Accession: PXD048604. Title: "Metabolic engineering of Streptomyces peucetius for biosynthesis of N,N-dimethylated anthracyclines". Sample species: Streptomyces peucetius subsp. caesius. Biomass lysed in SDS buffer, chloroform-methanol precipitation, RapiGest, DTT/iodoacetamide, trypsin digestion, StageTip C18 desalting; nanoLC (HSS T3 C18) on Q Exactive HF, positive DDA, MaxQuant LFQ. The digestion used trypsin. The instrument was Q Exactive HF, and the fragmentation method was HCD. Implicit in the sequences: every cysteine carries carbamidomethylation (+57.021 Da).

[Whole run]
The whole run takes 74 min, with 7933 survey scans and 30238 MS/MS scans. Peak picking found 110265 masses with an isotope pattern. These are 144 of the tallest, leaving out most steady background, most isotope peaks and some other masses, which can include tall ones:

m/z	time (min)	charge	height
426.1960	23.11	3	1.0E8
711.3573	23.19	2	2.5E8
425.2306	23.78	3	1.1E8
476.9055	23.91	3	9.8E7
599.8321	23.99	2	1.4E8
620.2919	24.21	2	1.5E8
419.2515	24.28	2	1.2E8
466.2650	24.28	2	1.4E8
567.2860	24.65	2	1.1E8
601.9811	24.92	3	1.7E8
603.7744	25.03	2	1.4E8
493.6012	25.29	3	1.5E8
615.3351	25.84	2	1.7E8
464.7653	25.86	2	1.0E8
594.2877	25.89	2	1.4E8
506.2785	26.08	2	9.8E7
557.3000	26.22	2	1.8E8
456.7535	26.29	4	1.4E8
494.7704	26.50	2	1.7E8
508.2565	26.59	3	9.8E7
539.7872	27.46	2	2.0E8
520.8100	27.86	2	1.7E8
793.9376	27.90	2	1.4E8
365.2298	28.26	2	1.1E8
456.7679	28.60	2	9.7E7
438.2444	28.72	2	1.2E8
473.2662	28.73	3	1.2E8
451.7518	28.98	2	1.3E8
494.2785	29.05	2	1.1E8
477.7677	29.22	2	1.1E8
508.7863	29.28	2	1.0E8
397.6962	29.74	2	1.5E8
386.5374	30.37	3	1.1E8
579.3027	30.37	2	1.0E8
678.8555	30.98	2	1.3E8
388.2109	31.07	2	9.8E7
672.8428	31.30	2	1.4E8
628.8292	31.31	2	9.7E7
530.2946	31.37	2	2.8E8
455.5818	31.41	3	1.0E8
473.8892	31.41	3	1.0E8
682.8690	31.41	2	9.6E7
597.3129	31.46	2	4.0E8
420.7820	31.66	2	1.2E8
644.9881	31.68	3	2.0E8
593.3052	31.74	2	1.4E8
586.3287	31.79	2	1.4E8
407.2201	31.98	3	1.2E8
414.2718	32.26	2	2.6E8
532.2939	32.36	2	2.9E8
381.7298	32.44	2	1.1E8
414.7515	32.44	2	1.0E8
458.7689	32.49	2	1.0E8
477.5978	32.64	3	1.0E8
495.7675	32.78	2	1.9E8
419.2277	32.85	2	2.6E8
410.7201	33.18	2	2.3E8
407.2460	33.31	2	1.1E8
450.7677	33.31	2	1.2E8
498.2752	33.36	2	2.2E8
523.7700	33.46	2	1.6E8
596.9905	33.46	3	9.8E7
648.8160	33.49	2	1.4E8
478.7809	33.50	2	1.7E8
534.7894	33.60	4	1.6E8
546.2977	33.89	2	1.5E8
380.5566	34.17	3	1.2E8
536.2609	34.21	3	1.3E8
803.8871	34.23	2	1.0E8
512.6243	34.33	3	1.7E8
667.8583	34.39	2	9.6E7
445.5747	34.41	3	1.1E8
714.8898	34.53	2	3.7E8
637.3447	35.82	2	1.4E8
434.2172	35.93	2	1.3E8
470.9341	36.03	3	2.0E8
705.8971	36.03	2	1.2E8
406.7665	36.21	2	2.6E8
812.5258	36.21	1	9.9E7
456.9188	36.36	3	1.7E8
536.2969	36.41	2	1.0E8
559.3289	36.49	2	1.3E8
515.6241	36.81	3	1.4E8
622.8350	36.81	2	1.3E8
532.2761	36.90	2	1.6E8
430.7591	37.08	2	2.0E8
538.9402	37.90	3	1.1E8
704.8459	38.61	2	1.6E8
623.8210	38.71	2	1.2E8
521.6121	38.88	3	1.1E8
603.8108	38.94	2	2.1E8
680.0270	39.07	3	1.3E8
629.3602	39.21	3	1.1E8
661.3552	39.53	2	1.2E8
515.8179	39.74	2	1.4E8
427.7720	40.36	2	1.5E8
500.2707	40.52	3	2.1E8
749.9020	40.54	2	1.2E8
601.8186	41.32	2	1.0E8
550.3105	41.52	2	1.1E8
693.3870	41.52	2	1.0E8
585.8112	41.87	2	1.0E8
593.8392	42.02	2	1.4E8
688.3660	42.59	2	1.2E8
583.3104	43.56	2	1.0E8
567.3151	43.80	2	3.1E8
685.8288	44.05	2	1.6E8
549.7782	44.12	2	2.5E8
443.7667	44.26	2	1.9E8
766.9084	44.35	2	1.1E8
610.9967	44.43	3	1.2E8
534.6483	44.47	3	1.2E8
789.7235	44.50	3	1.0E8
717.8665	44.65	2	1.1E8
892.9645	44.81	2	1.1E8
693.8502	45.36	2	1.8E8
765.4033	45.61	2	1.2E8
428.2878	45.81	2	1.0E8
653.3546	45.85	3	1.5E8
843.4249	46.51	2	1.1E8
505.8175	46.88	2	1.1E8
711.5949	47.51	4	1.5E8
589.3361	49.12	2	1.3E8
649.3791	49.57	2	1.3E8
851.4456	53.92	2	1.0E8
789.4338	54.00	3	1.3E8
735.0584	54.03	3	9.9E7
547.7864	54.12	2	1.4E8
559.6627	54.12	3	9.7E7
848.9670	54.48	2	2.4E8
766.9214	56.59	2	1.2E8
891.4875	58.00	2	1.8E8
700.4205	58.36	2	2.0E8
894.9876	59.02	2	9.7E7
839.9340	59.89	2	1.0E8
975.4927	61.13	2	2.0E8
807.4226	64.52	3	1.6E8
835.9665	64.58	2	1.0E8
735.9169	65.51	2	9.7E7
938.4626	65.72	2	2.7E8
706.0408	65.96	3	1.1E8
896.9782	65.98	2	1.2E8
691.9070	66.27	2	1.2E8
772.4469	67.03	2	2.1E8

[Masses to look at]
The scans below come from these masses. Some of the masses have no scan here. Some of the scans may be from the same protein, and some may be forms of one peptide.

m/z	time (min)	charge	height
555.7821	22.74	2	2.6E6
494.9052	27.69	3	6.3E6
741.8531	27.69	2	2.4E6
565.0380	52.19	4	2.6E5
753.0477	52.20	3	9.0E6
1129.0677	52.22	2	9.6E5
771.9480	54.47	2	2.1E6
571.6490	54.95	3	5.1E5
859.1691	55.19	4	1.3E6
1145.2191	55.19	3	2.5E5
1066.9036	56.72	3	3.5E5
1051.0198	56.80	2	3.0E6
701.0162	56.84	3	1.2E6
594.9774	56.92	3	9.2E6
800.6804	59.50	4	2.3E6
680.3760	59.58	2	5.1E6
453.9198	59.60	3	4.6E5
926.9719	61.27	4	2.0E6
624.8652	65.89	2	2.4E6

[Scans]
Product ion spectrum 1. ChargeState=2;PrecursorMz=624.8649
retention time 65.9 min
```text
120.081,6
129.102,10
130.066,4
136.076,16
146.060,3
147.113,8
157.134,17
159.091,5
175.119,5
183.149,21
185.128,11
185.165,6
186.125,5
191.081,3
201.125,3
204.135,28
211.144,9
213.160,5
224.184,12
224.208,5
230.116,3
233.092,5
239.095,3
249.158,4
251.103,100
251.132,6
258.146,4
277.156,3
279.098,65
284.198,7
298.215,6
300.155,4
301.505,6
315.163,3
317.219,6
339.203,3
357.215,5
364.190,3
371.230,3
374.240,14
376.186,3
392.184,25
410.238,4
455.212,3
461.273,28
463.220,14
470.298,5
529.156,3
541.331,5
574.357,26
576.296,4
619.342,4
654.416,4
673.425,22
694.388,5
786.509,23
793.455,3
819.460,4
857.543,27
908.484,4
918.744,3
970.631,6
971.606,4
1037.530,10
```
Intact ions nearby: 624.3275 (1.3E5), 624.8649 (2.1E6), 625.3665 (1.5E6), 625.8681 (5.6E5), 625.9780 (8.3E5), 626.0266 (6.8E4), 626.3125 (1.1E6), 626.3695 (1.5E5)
Proposed sequence: DYLALVLSGIGK
Est. probability: 99%
Fragment matches:
  147.113 y1
  204.135 y2
  317.219 y3
  374.240 y4
  461.273 y5
  574.357 y6
  673.425 y7
  786.509 y8
  857.543 y9
  970.631 y10
  279.098 b2
  392.184 b3
  463.220 b4
  129.102 y1-H2O
  186.125 y2-H2O
  357.215 y4-NH3
  251.103 a2
  364.190 a3
  157.134 int LA-CO
  185.128 int LA
  185.165 int LV-CO
  201.125 int LS
  213.160 int LV
  249.158 int YL-CO
  258.146 int LSG
  277.156 int YL
  284.198 int ALV
  298.215 int LAL
  371.230 int LSGI
  136.076 Imm-Y

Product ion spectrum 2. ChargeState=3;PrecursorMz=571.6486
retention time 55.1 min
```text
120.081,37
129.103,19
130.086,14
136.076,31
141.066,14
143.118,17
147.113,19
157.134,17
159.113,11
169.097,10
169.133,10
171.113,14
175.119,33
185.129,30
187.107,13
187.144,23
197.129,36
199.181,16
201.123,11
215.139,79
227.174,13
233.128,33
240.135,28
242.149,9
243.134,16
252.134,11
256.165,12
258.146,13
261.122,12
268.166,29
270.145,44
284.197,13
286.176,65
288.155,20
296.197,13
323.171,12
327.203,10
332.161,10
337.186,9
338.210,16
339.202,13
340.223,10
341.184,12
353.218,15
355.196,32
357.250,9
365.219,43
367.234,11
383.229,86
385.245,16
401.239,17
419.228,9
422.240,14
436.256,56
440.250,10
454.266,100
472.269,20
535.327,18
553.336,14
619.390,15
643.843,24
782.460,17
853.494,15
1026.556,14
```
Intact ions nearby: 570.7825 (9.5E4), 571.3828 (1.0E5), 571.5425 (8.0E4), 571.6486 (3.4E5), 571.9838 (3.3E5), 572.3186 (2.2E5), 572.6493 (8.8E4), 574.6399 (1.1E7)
Proposed sequence: ELLAPYAEKYFAAVK
Est. probability: 90%
Fragment matches:
  147.113 y1
  159.113 y3²⁺
  535.327 y5
  268.166 y5²⁺
  1026.556 y9
  643.843 y11²⁺
  243.134 b2
  129.103 y1-H2O
  130.086 y1-NH3
  341.184 y6-NH3²⁺
  338.210 b3-H2O
  215.139 a2
  242.149 int AAV
  332.161 int APY
  120.081 Imm-F
  136.076 Imm-Y

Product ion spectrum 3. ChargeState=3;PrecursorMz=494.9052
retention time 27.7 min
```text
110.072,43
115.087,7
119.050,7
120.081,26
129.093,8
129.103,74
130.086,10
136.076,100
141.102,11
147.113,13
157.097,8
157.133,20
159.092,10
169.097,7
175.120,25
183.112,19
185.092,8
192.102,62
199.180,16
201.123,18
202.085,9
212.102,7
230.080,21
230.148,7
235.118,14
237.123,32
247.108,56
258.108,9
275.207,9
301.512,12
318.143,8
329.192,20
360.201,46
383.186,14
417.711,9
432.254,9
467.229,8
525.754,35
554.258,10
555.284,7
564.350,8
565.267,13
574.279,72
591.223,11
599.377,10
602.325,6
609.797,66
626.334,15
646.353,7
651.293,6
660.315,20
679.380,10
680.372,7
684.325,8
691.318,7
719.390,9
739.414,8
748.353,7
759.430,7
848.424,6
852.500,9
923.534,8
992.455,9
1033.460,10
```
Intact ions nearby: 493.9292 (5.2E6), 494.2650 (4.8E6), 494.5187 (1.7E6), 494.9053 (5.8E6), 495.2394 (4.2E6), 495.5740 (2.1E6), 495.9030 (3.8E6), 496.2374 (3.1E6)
Proposed sequence: YTAPSEDFSRPGR
Est. probability: 99%
Fragment matches:
  175.120 y1
  329.192 y3
  719.390 y6
  360.201 y6²⁺
  417.711 y7²⁺
  525.754 y9²⁺
  574.279 y10²⁺
  383.186 y10³⁺
  609.797 y11²⁺
  660.315 y12²⁺
  1033.460 y9-NH3
  565.267 y10-H2O²⁺
  247.108 b2-H2O
  318.143 b3-H2O
  237.123 a2
  141.102 int AP-CO
  157.097 int PS-CO
  169.097 int AP
  185.092 int PS
  120.081 Imm-F
  136.076 Imm-Y

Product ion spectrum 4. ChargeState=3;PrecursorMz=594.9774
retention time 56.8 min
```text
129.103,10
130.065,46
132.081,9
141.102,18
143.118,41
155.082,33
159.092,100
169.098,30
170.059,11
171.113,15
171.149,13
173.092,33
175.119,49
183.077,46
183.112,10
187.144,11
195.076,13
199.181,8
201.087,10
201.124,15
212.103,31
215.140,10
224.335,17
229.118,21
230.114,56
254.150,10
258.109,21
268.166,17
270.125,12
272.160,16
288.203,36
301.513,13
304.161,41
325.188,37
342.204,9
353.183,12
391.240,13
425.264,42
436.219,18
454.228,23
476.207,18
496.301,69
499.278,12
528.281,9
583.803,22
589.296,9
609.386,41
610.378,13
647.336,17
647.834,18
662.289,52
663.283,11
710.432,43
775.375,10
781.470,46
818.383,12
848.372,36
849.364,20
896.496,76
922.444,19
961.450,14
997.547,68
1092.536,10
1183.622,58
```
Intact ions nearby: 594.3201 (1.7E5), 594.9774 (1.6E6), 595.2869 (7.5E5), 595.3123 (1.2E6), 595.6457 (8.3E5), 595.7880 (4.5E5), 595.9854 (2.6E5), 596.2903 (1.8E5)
Proposed sequence: EAGLTQWTDATLAHLR
Est. probability: 99%
Fragment matches:
  175.119 y1
  288.203 y2
  425.264 y3
  496.301 y4
  609.386 y5
  710.432 y6
  781.470 y7
  391.240 y7²⁺
  896.496 y8
  997.547 y9
  499.278 y9²⁺
  1183.622 y10
  201.087 b2
  258.109 b3
  583.803 y10-NH3²⁺
  647.336 y11-H2O²⁺
  647.834 y11-NH3²⁺
  183.077 b2-H2O
  353.183 b4-H2O
  454.228 b5-H2O
  173.092 a2
  230.114 a3
  589.296 precursor-NH3³⁺
  143.118 int GL-CO
  171.113 int GL
  187.144 int LT-CO
  215.140 int LT
  254.150 int GLT-H2O
  272.160 int GLT
  159.092 Imm-W
Probably co-isolated: LDLWWGDER [z=2] - b2 229.118, y2 304.161, b3 342.204, y4 476.207, b4 528.281, y5 662.289, y6 848.372, y7 961.450

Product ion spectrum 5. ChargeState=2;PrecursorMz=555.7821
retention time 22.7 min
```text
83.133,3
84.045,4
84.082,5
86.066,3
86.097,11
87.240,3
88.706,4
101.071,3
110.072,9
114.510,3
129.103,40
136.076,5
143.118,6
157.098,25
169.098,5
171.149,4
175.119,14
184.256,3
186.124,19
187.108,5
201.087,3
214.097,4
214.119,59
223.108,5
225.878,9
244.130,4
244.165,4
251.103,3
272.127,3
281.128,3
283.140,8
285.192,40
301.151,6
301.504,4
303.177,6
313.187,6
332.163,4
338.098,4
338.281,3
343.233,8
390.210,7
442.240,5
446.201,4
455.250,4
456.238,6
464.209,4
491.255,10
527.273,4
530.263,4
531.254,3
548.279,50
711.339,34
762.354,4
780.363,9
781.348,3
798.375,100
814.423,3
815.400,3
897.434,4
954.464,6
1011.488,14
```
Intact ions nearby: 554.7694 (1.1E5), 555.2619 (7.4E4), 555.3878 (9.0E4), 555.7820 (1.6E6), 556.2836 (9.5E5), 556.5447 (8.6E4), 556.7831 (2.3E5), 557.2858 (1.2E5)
Proposed sequence: VGGVSYGTGTGR
Est. probability: 99%
Fragment matches:
  175.119 y1
  390.210 y4
  491.255 y5
  548.279 y6
  711.339 y7
  798.375 y8
  954.464 y10
  1011.488 y11
  157.098 b2
  214.119 b3
  313.187 b4
  530.263 y6-H2O
  531.254 y6-NH3
  780.363 y8-H2O
  781.348 y8-NH3
  129.103 a2
  186.124 a3
  285.192 a4
  169.098 int VS-H2O
  187.108 int VS
  223.108 int SY-CO
  244.130 int GVS
  251.103 int SY
  301.151 int GGVS
  136.076 Imm-Y

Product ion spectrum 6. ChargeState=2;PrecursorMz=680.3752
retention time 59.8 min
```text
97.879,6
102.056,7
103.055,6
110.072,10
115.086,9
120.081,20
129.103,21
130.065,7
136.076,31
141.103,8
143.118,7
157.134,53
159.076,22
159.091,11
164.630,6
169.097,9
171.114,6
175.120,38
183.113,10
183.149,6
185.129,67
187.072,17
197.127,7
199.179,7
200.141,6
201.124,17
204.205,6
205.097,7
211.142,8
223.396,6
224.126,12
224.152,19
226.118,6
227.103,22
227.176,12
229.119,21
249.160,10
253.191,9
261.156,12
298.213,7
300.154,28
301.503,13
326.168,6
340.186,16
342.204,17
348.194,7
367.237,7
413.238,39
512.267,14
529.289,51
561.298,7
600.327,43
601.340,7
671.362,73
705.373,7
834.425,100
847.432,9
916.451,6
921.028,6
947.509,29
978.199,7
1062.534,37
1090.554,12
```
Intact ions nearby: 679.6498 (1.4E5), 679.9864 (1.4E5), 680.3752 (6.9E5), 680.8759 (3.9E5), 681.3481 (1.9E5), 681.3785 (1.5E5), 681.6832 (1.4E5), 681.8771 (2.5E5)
Proposed sequence: LALDLYAAPAWR
Est. probability: 99%
Fragment matches:
  175.120 y1
  529.289 y4
  600.327 y5
  671.362 y6
  834.425 y7
  947.509 y8
  1062.534 y9
  185.129 b2
  298.213 b3
  413.238 b4
  512.267 y4-NH3
  157.134 a2
  141.103 int AP-CO
  169.097 int AP
  201.124 int LD-CO
  229.119 int LD
  300.154 int ALD
  342.204 int LDL
  348.194 int LYA
  136.076 Imm-Y
  159.091 Imm-W

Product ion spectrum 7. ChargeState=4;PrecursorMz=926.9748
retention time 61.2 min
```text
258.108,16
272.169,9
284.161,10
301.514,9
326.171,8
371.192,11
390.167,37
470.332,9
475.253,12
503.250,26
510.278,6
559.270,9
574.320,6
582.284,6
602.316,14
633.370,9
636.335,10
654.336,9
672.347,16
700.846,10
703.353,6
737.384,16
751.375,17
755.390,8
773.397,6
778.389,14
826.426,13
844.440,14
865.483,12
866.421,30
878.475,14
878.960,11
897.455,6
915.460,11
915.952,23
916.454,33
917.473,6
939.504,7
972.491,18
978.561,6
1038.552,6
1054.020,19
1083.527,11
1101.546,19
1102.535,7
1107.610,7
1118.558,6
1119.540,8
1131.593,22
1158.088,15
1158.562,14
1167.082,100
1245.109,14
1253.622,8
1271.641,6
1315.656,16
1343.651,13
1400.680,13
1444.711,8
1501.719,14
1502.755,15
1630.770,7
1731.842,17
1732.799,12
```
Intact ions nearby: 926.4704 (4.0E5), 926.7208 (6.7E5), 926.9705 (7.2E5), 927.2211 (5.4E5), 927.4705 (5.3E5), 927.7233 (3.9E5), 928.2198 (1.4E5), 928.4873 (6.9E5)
Proposed sequence: TSLQELTAAEGLGVPEYLVTETGPDHEKTFTAAAR at M+2
Est. probability: 99%
Fragment matches:
  636.335 y6
  737.384 y7
  865.483 y8
  1131.593 y10
  1343.651 y12
  1400.680 y13
  700.846 y13²⁺
  1501.719 y14
  751.375 y14²⁺
  1630.770 y15
  1731.842 y16
  866.421 y16²⁺
  915.952 y17²⁺
  972.491 y18²⁺
  1054.020 y19²⁺
  1118.558 y20²⁺
  1167.082 y21²⁺
  778.389 y21³⁺
  1245.109 y23²⁺
  559.270 b5
  672.347 b6
  773.397 b7
  844.440 b8
  1101.546 b11
  1271.641 b13
  1158.088 y21-H2O²⁺
  1158.562 y21-NH3²⁺
  284.161 b3-H2O
  654.336 b6-H2O
  755.390 b7-H2O
  826.426 b8-H2O
  897.455 b9-H2O
  1083.527 b11-H2O
  1253.622 b13-H2O
  258.108 int QE
  326.171 int VPE
  371.192 int LQE
  390.167 int PEY
  503.250 int PEYL
  602.316 int PEYLV
  916.454 y17²⁺ M+1

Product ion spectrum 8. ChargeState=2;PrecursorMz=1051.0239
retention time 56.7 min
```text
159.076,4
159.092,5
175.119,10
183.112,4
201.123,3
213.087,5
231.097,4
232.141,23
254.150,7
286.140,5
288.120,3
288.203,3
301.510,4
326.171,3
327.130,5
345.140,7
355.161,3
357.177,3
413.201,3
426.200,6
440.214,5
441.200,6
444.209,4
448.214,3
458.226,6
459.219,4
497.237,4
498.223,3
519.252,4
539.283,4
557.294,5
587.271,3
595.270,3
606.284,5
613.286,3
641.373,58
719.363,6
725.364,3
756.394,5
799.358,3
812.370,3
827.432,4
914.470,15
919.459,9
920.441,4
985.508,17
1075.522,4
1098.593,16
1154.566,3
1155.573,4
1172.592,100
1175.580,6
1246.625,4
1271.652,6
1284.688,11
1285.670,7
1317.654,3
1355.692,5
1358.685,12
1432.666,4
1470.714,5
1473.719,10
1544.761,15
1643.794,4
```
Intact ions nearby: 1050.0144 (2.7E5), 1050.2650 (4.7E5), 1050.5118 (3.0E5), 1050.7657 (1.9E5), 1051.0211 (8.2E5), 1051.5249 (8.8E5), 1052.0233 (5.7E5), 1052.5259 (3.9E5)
Proposed sequence: ETLDATDAWLASADPNAALR
Est. probability: 90%
Fragment matches:
  175.119 y1
  288.203 y2
  641.373 y6
  756.394 y7
  827.432 y8
  914.470 y9
  985.508 y10
  1098.593 y11
  1284.688 y12
  1355.692 y13
  1470.714 y14
  231.097 b2
  213.087 b2-H2O
  326.171 b3-H2O
  441.200 b4-H2O
  613.286 b6-H2O
  799.358 b8-H2O
  288.120 int DAT
  327.130 int DPN
  345.140 int ASAD
  159.092 Imm-W

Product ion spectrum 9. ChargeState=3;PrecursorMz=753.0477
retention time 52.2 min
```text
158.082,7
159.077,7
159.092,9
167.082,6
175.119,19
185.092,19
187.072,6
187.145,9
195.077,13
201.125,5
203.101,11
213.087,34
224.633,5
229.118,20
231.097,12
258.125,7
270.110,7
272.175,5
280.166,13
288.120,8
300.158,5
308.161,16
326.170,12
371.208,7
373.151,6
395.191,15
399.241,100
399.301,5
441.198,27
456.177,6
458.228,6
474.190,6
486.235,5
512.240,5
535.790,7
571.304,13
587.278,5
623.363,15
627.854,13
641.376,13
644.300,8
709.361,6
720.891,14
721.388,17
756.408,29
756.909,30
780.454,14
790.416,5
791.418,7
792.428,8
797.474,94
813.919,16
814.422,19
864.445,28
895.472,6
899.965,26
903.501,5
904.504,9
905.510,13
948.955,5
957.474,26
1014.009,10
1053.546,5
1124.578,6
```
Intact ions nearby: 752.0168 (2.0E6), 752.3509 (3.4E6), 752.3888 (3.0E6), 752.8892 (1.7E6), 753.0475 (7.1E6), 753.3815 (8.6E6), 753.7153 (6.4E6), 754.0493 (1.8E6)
Against scan 8, the neutral mass is about 156.09 Da heavier. Shared peaks include that scan's b2 and y1. Moved by the same mass: that scan's y6 to 797.474 (y7 here).
Proposed sequence: ETLDATDAWLASADPNAALRR
Est. probability: 99%
Fragment matches:
  175.119 y1
  797.474 y7
  399.241 y7²⁺
  535.790 y10²⁺
  571.304 y11²⁺
  627.854 y12²⁺
  720.891 y13²⁺
  756.408 y14²⁺
  813.919 y15²⁺
  864.445 y16²⁺
  899.965 y17²⁺
  957.474 y18²⁺
  1014.009 y19²⁺
  231.097 b2
  780.454 y7-NH3
  895.472 y8-NH3
  1053.546 y10-NH3
  1124.578 y11-NH3
  948.955 y18-NH3²⁺
  213.087 b2-H2O
  326.170 b3-H2O
  441.198 b4-H2O
  512.240 b5-H2O
  203.101 a2
  159.077 int AS
  187.072 int DA
  201.125 int LD-CO
  229.118 int LD
  258.125 int AW
  270.110 int DAT-H2O
  288.120 int DAT
  300.158 int LDA
  371.208 int AWL
  373.151 int DAW
  486.235 int DAWL
  623.363 int PNAALR
  159.092 Imm-W
  721.388 y13²⁺ M+1
  756.909 y14²⁺ M+1
  814.422 y15²⁺ M+1

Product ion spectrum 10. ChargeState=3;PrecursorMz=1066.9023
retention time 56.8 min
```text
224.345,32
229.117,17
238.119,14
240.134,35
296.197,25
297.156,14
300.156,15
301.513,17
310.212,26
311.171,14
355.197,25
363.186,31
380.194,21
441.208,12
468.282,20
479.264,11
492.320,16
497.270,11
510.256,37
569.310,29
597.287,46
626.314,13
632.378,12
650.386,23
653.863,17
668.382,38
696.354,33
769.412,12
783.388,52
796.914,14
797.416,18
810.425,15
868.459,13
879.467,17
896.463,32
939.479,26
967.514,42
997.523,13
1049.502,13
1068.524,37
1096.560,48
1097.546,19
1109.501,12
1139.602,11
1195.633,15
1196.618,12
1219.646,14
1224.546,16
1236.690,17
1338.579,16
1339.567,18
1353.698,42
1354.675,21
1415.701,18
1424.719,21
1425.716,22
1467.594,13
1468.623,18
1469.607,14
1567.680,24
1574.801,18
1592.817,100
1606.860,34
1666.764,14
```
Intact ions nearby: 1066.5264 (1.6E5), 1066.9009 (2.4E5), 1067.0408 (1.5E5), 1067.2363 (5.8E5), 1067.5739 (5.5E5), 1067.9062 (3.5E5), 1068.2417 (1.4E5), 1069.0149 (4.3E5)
Proposed sequence: GTPVITVKPNSAAVEAAPAAGTVEALSVSFSEK
Est. probability: 99%
Fragment matches:
  363.186 y3
  510.256 y4
  597.287 y5
  696.354 y6
  783.388 y7
  896.463 y8
  967.514 y9
  1096.560 y10
  1195.633 y11
  1353.698 y13
  1424.719 y14
  1592.817 y16
  796.914 y16²⁺
  355.197 b4
  468.282 b5
  1236.690 b13
  668.382 b14²⁺
  1606.860 b17
  1574.801 y16-H2O
  238.119 b3-H2O
  650.386 b7-H2O
  1219.646 b13-NH3
  879.467 b19-NH3²⁺
  229.117 int VE
  240.134 int AAP
  297.156 int PAAG
  300.156 int AVE
  310.212 int PVI
  311.171 int AAPA
  441.208 int PNSAA
  497.270 int PAAGTV
  797.416 y16²⁺ M+1
  1425.716 y14 M+1

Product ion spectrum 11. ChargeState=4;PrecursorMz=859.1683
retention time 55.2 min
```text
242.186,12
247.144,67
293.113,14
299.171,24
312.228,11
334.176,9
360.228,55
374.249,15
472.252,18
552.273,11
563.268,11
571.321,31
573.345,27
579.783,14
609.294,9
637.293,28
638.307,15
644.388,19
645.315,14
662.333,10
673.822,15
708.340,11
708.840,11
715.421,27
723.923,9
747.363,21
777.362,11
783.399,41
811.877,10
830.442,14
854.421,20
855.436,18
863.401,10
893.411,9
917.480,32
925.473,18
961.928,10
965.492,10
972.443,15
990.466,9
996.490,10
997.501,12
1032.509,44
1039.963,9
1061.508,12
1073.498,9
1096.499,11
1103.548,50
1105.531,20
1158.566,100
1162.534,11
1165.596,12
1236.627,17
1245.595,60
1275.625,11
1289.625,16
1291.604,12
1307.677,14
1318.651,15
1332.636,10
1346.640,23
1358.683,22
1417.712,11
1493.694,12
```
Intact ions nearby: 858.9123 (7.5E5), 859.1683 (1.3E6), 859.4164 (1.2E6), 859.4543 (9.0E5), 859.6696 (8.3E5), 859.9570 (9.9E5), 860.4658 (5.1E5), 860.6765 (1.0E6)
Proposed sequence: TLPTETAHPELEGLGTYEFGWADSDAAGAAAKR at M+1
Est. probability: 99%
Fragment matches:
  374.249 y3
  573.345 y6
  644.388 y7
  715.421 y8
  830.442 y9
  917.480 y10
  1032.509 y11
  1103.548 y12
  552.273 y12²⁺
  1289.625 y13
  645.315 y13²⁺
  1346.640 y14
  673.822 y14²⁺
  1493.694 y15
  747.363 y15²⁺
  811.877 y16²⁺
  893.411 y17²⁺
  972.443 y19²⁺
  1291.604 y25²⁺
  1073.498 y31³⁺
  854.421 precursor-H2O⁴⁺
  637.293 int PTETAH

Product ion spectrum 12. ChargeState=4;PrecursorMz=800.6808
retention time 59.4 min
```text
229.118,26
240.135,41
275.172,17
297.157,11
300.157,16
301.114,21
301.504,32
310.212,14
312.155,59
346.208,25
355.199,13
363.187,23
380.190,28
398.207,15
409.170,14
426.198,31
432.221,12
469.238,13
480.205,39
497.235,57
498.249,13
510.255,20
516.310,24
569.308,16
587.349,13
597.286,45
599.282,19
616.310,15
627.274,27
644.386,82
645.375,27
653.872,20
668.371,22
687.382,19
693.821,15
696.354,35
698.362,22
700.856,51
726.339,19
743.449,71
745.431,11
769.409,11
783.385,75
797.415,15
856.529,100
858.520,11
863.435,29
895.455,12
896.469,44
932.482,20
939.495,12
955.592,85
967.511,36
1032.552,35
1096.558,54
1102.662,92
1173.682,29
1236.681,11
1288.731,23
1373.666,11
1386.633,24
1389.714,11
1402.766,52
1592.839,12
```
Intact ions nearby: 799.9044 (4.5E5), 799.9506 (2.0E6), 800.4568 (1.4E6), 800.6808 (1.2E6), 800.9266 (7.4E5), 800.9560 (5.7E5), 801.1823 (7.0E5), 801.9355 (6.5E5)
Proposed sequence: GTPVITVKPNSAAVEAAPAAGTVEALSVSFSEK at M+1
Est. probability: 90%
Fragment matches:
  363.187 y3
  510.255 y4
  597.286 y5
  696.354 y6
  783.385 y7
  896.469 y8
  967.511 y9
  1096.558 y10
  1592.839 y16
  932.482 y19²⁺
  355.199 b4
  1236.681 b13
  240.135 int AAP
  297.157 int PAAG
  300.157 int AVE
  310.212 int PVI

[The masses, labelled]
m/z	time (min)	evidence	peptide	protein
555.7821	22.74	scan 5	VGGVSYGTGTGR	rnc
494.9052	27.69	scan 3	YTAPSEDFSRPGR	-
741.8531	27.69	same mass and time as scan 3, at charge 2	YTAPSEDFSRPGR	-
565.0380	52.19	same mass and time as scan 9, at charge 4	ETLDATDAWLASADPNAALRR	pepN
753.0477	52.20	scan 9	ETLDATDAWLASADPNAALRR	pepN
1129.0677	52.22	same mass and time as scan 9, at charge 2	ETLDATDAWLASADPNAALRR	pepN
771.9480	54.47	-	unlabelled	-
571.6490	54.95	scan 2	ELLAPYAEKYFAAVK	pepN
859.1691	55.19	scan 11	TLPTETAHPELEGLGTYEFGWADSDAAGAAAKR at M+1	-
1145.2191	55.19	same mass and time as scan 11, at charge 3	TLPTETAHPELEGLGTYEFGWADSDAAGAAAKR at M+1	-
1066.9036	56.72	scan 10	GTPVITVKPNSAAVEAAPAAGTVEALSVSFSEK	-
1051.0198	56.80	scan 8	ETLDATDAWLASADPNAALR	pepN
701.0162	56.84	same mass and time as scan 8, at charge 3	ETLDATDAWLASADPNAALR	pepN
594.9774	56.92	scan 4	EAGLTQWTDATLAHLR	pepN
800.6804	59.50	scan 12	GTPVITVKPNSAAVEAAPAAGTVEALSVSFSEK at M+1	-
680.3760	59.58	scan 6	LALDLYAAPAWR	pepN
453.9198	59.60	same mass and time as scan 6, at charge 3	LALDLYAAPAWR	pepN
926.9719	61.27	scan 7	TSLQELTAAEGLGVPEYLVTETGPDHEKTFTAAAR at M+2	rnc
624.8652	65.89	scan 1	DYLALVLSGIGK	pepN

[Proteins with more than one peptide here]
- Scans 1, 2, 4, 6, 8 and 9: 6 peptides of Aminopeptidase N (pepN, A0ABY6I568). These scans cover residues 590-601, 617-644, 772-786 and 813-833 of its 856 residues.
- Scans 5 and 7: 2 peptides of Ribonuclease 3 (rnc, A0ABY6ID59). These scans cover residues 169-215 of its 273 residues.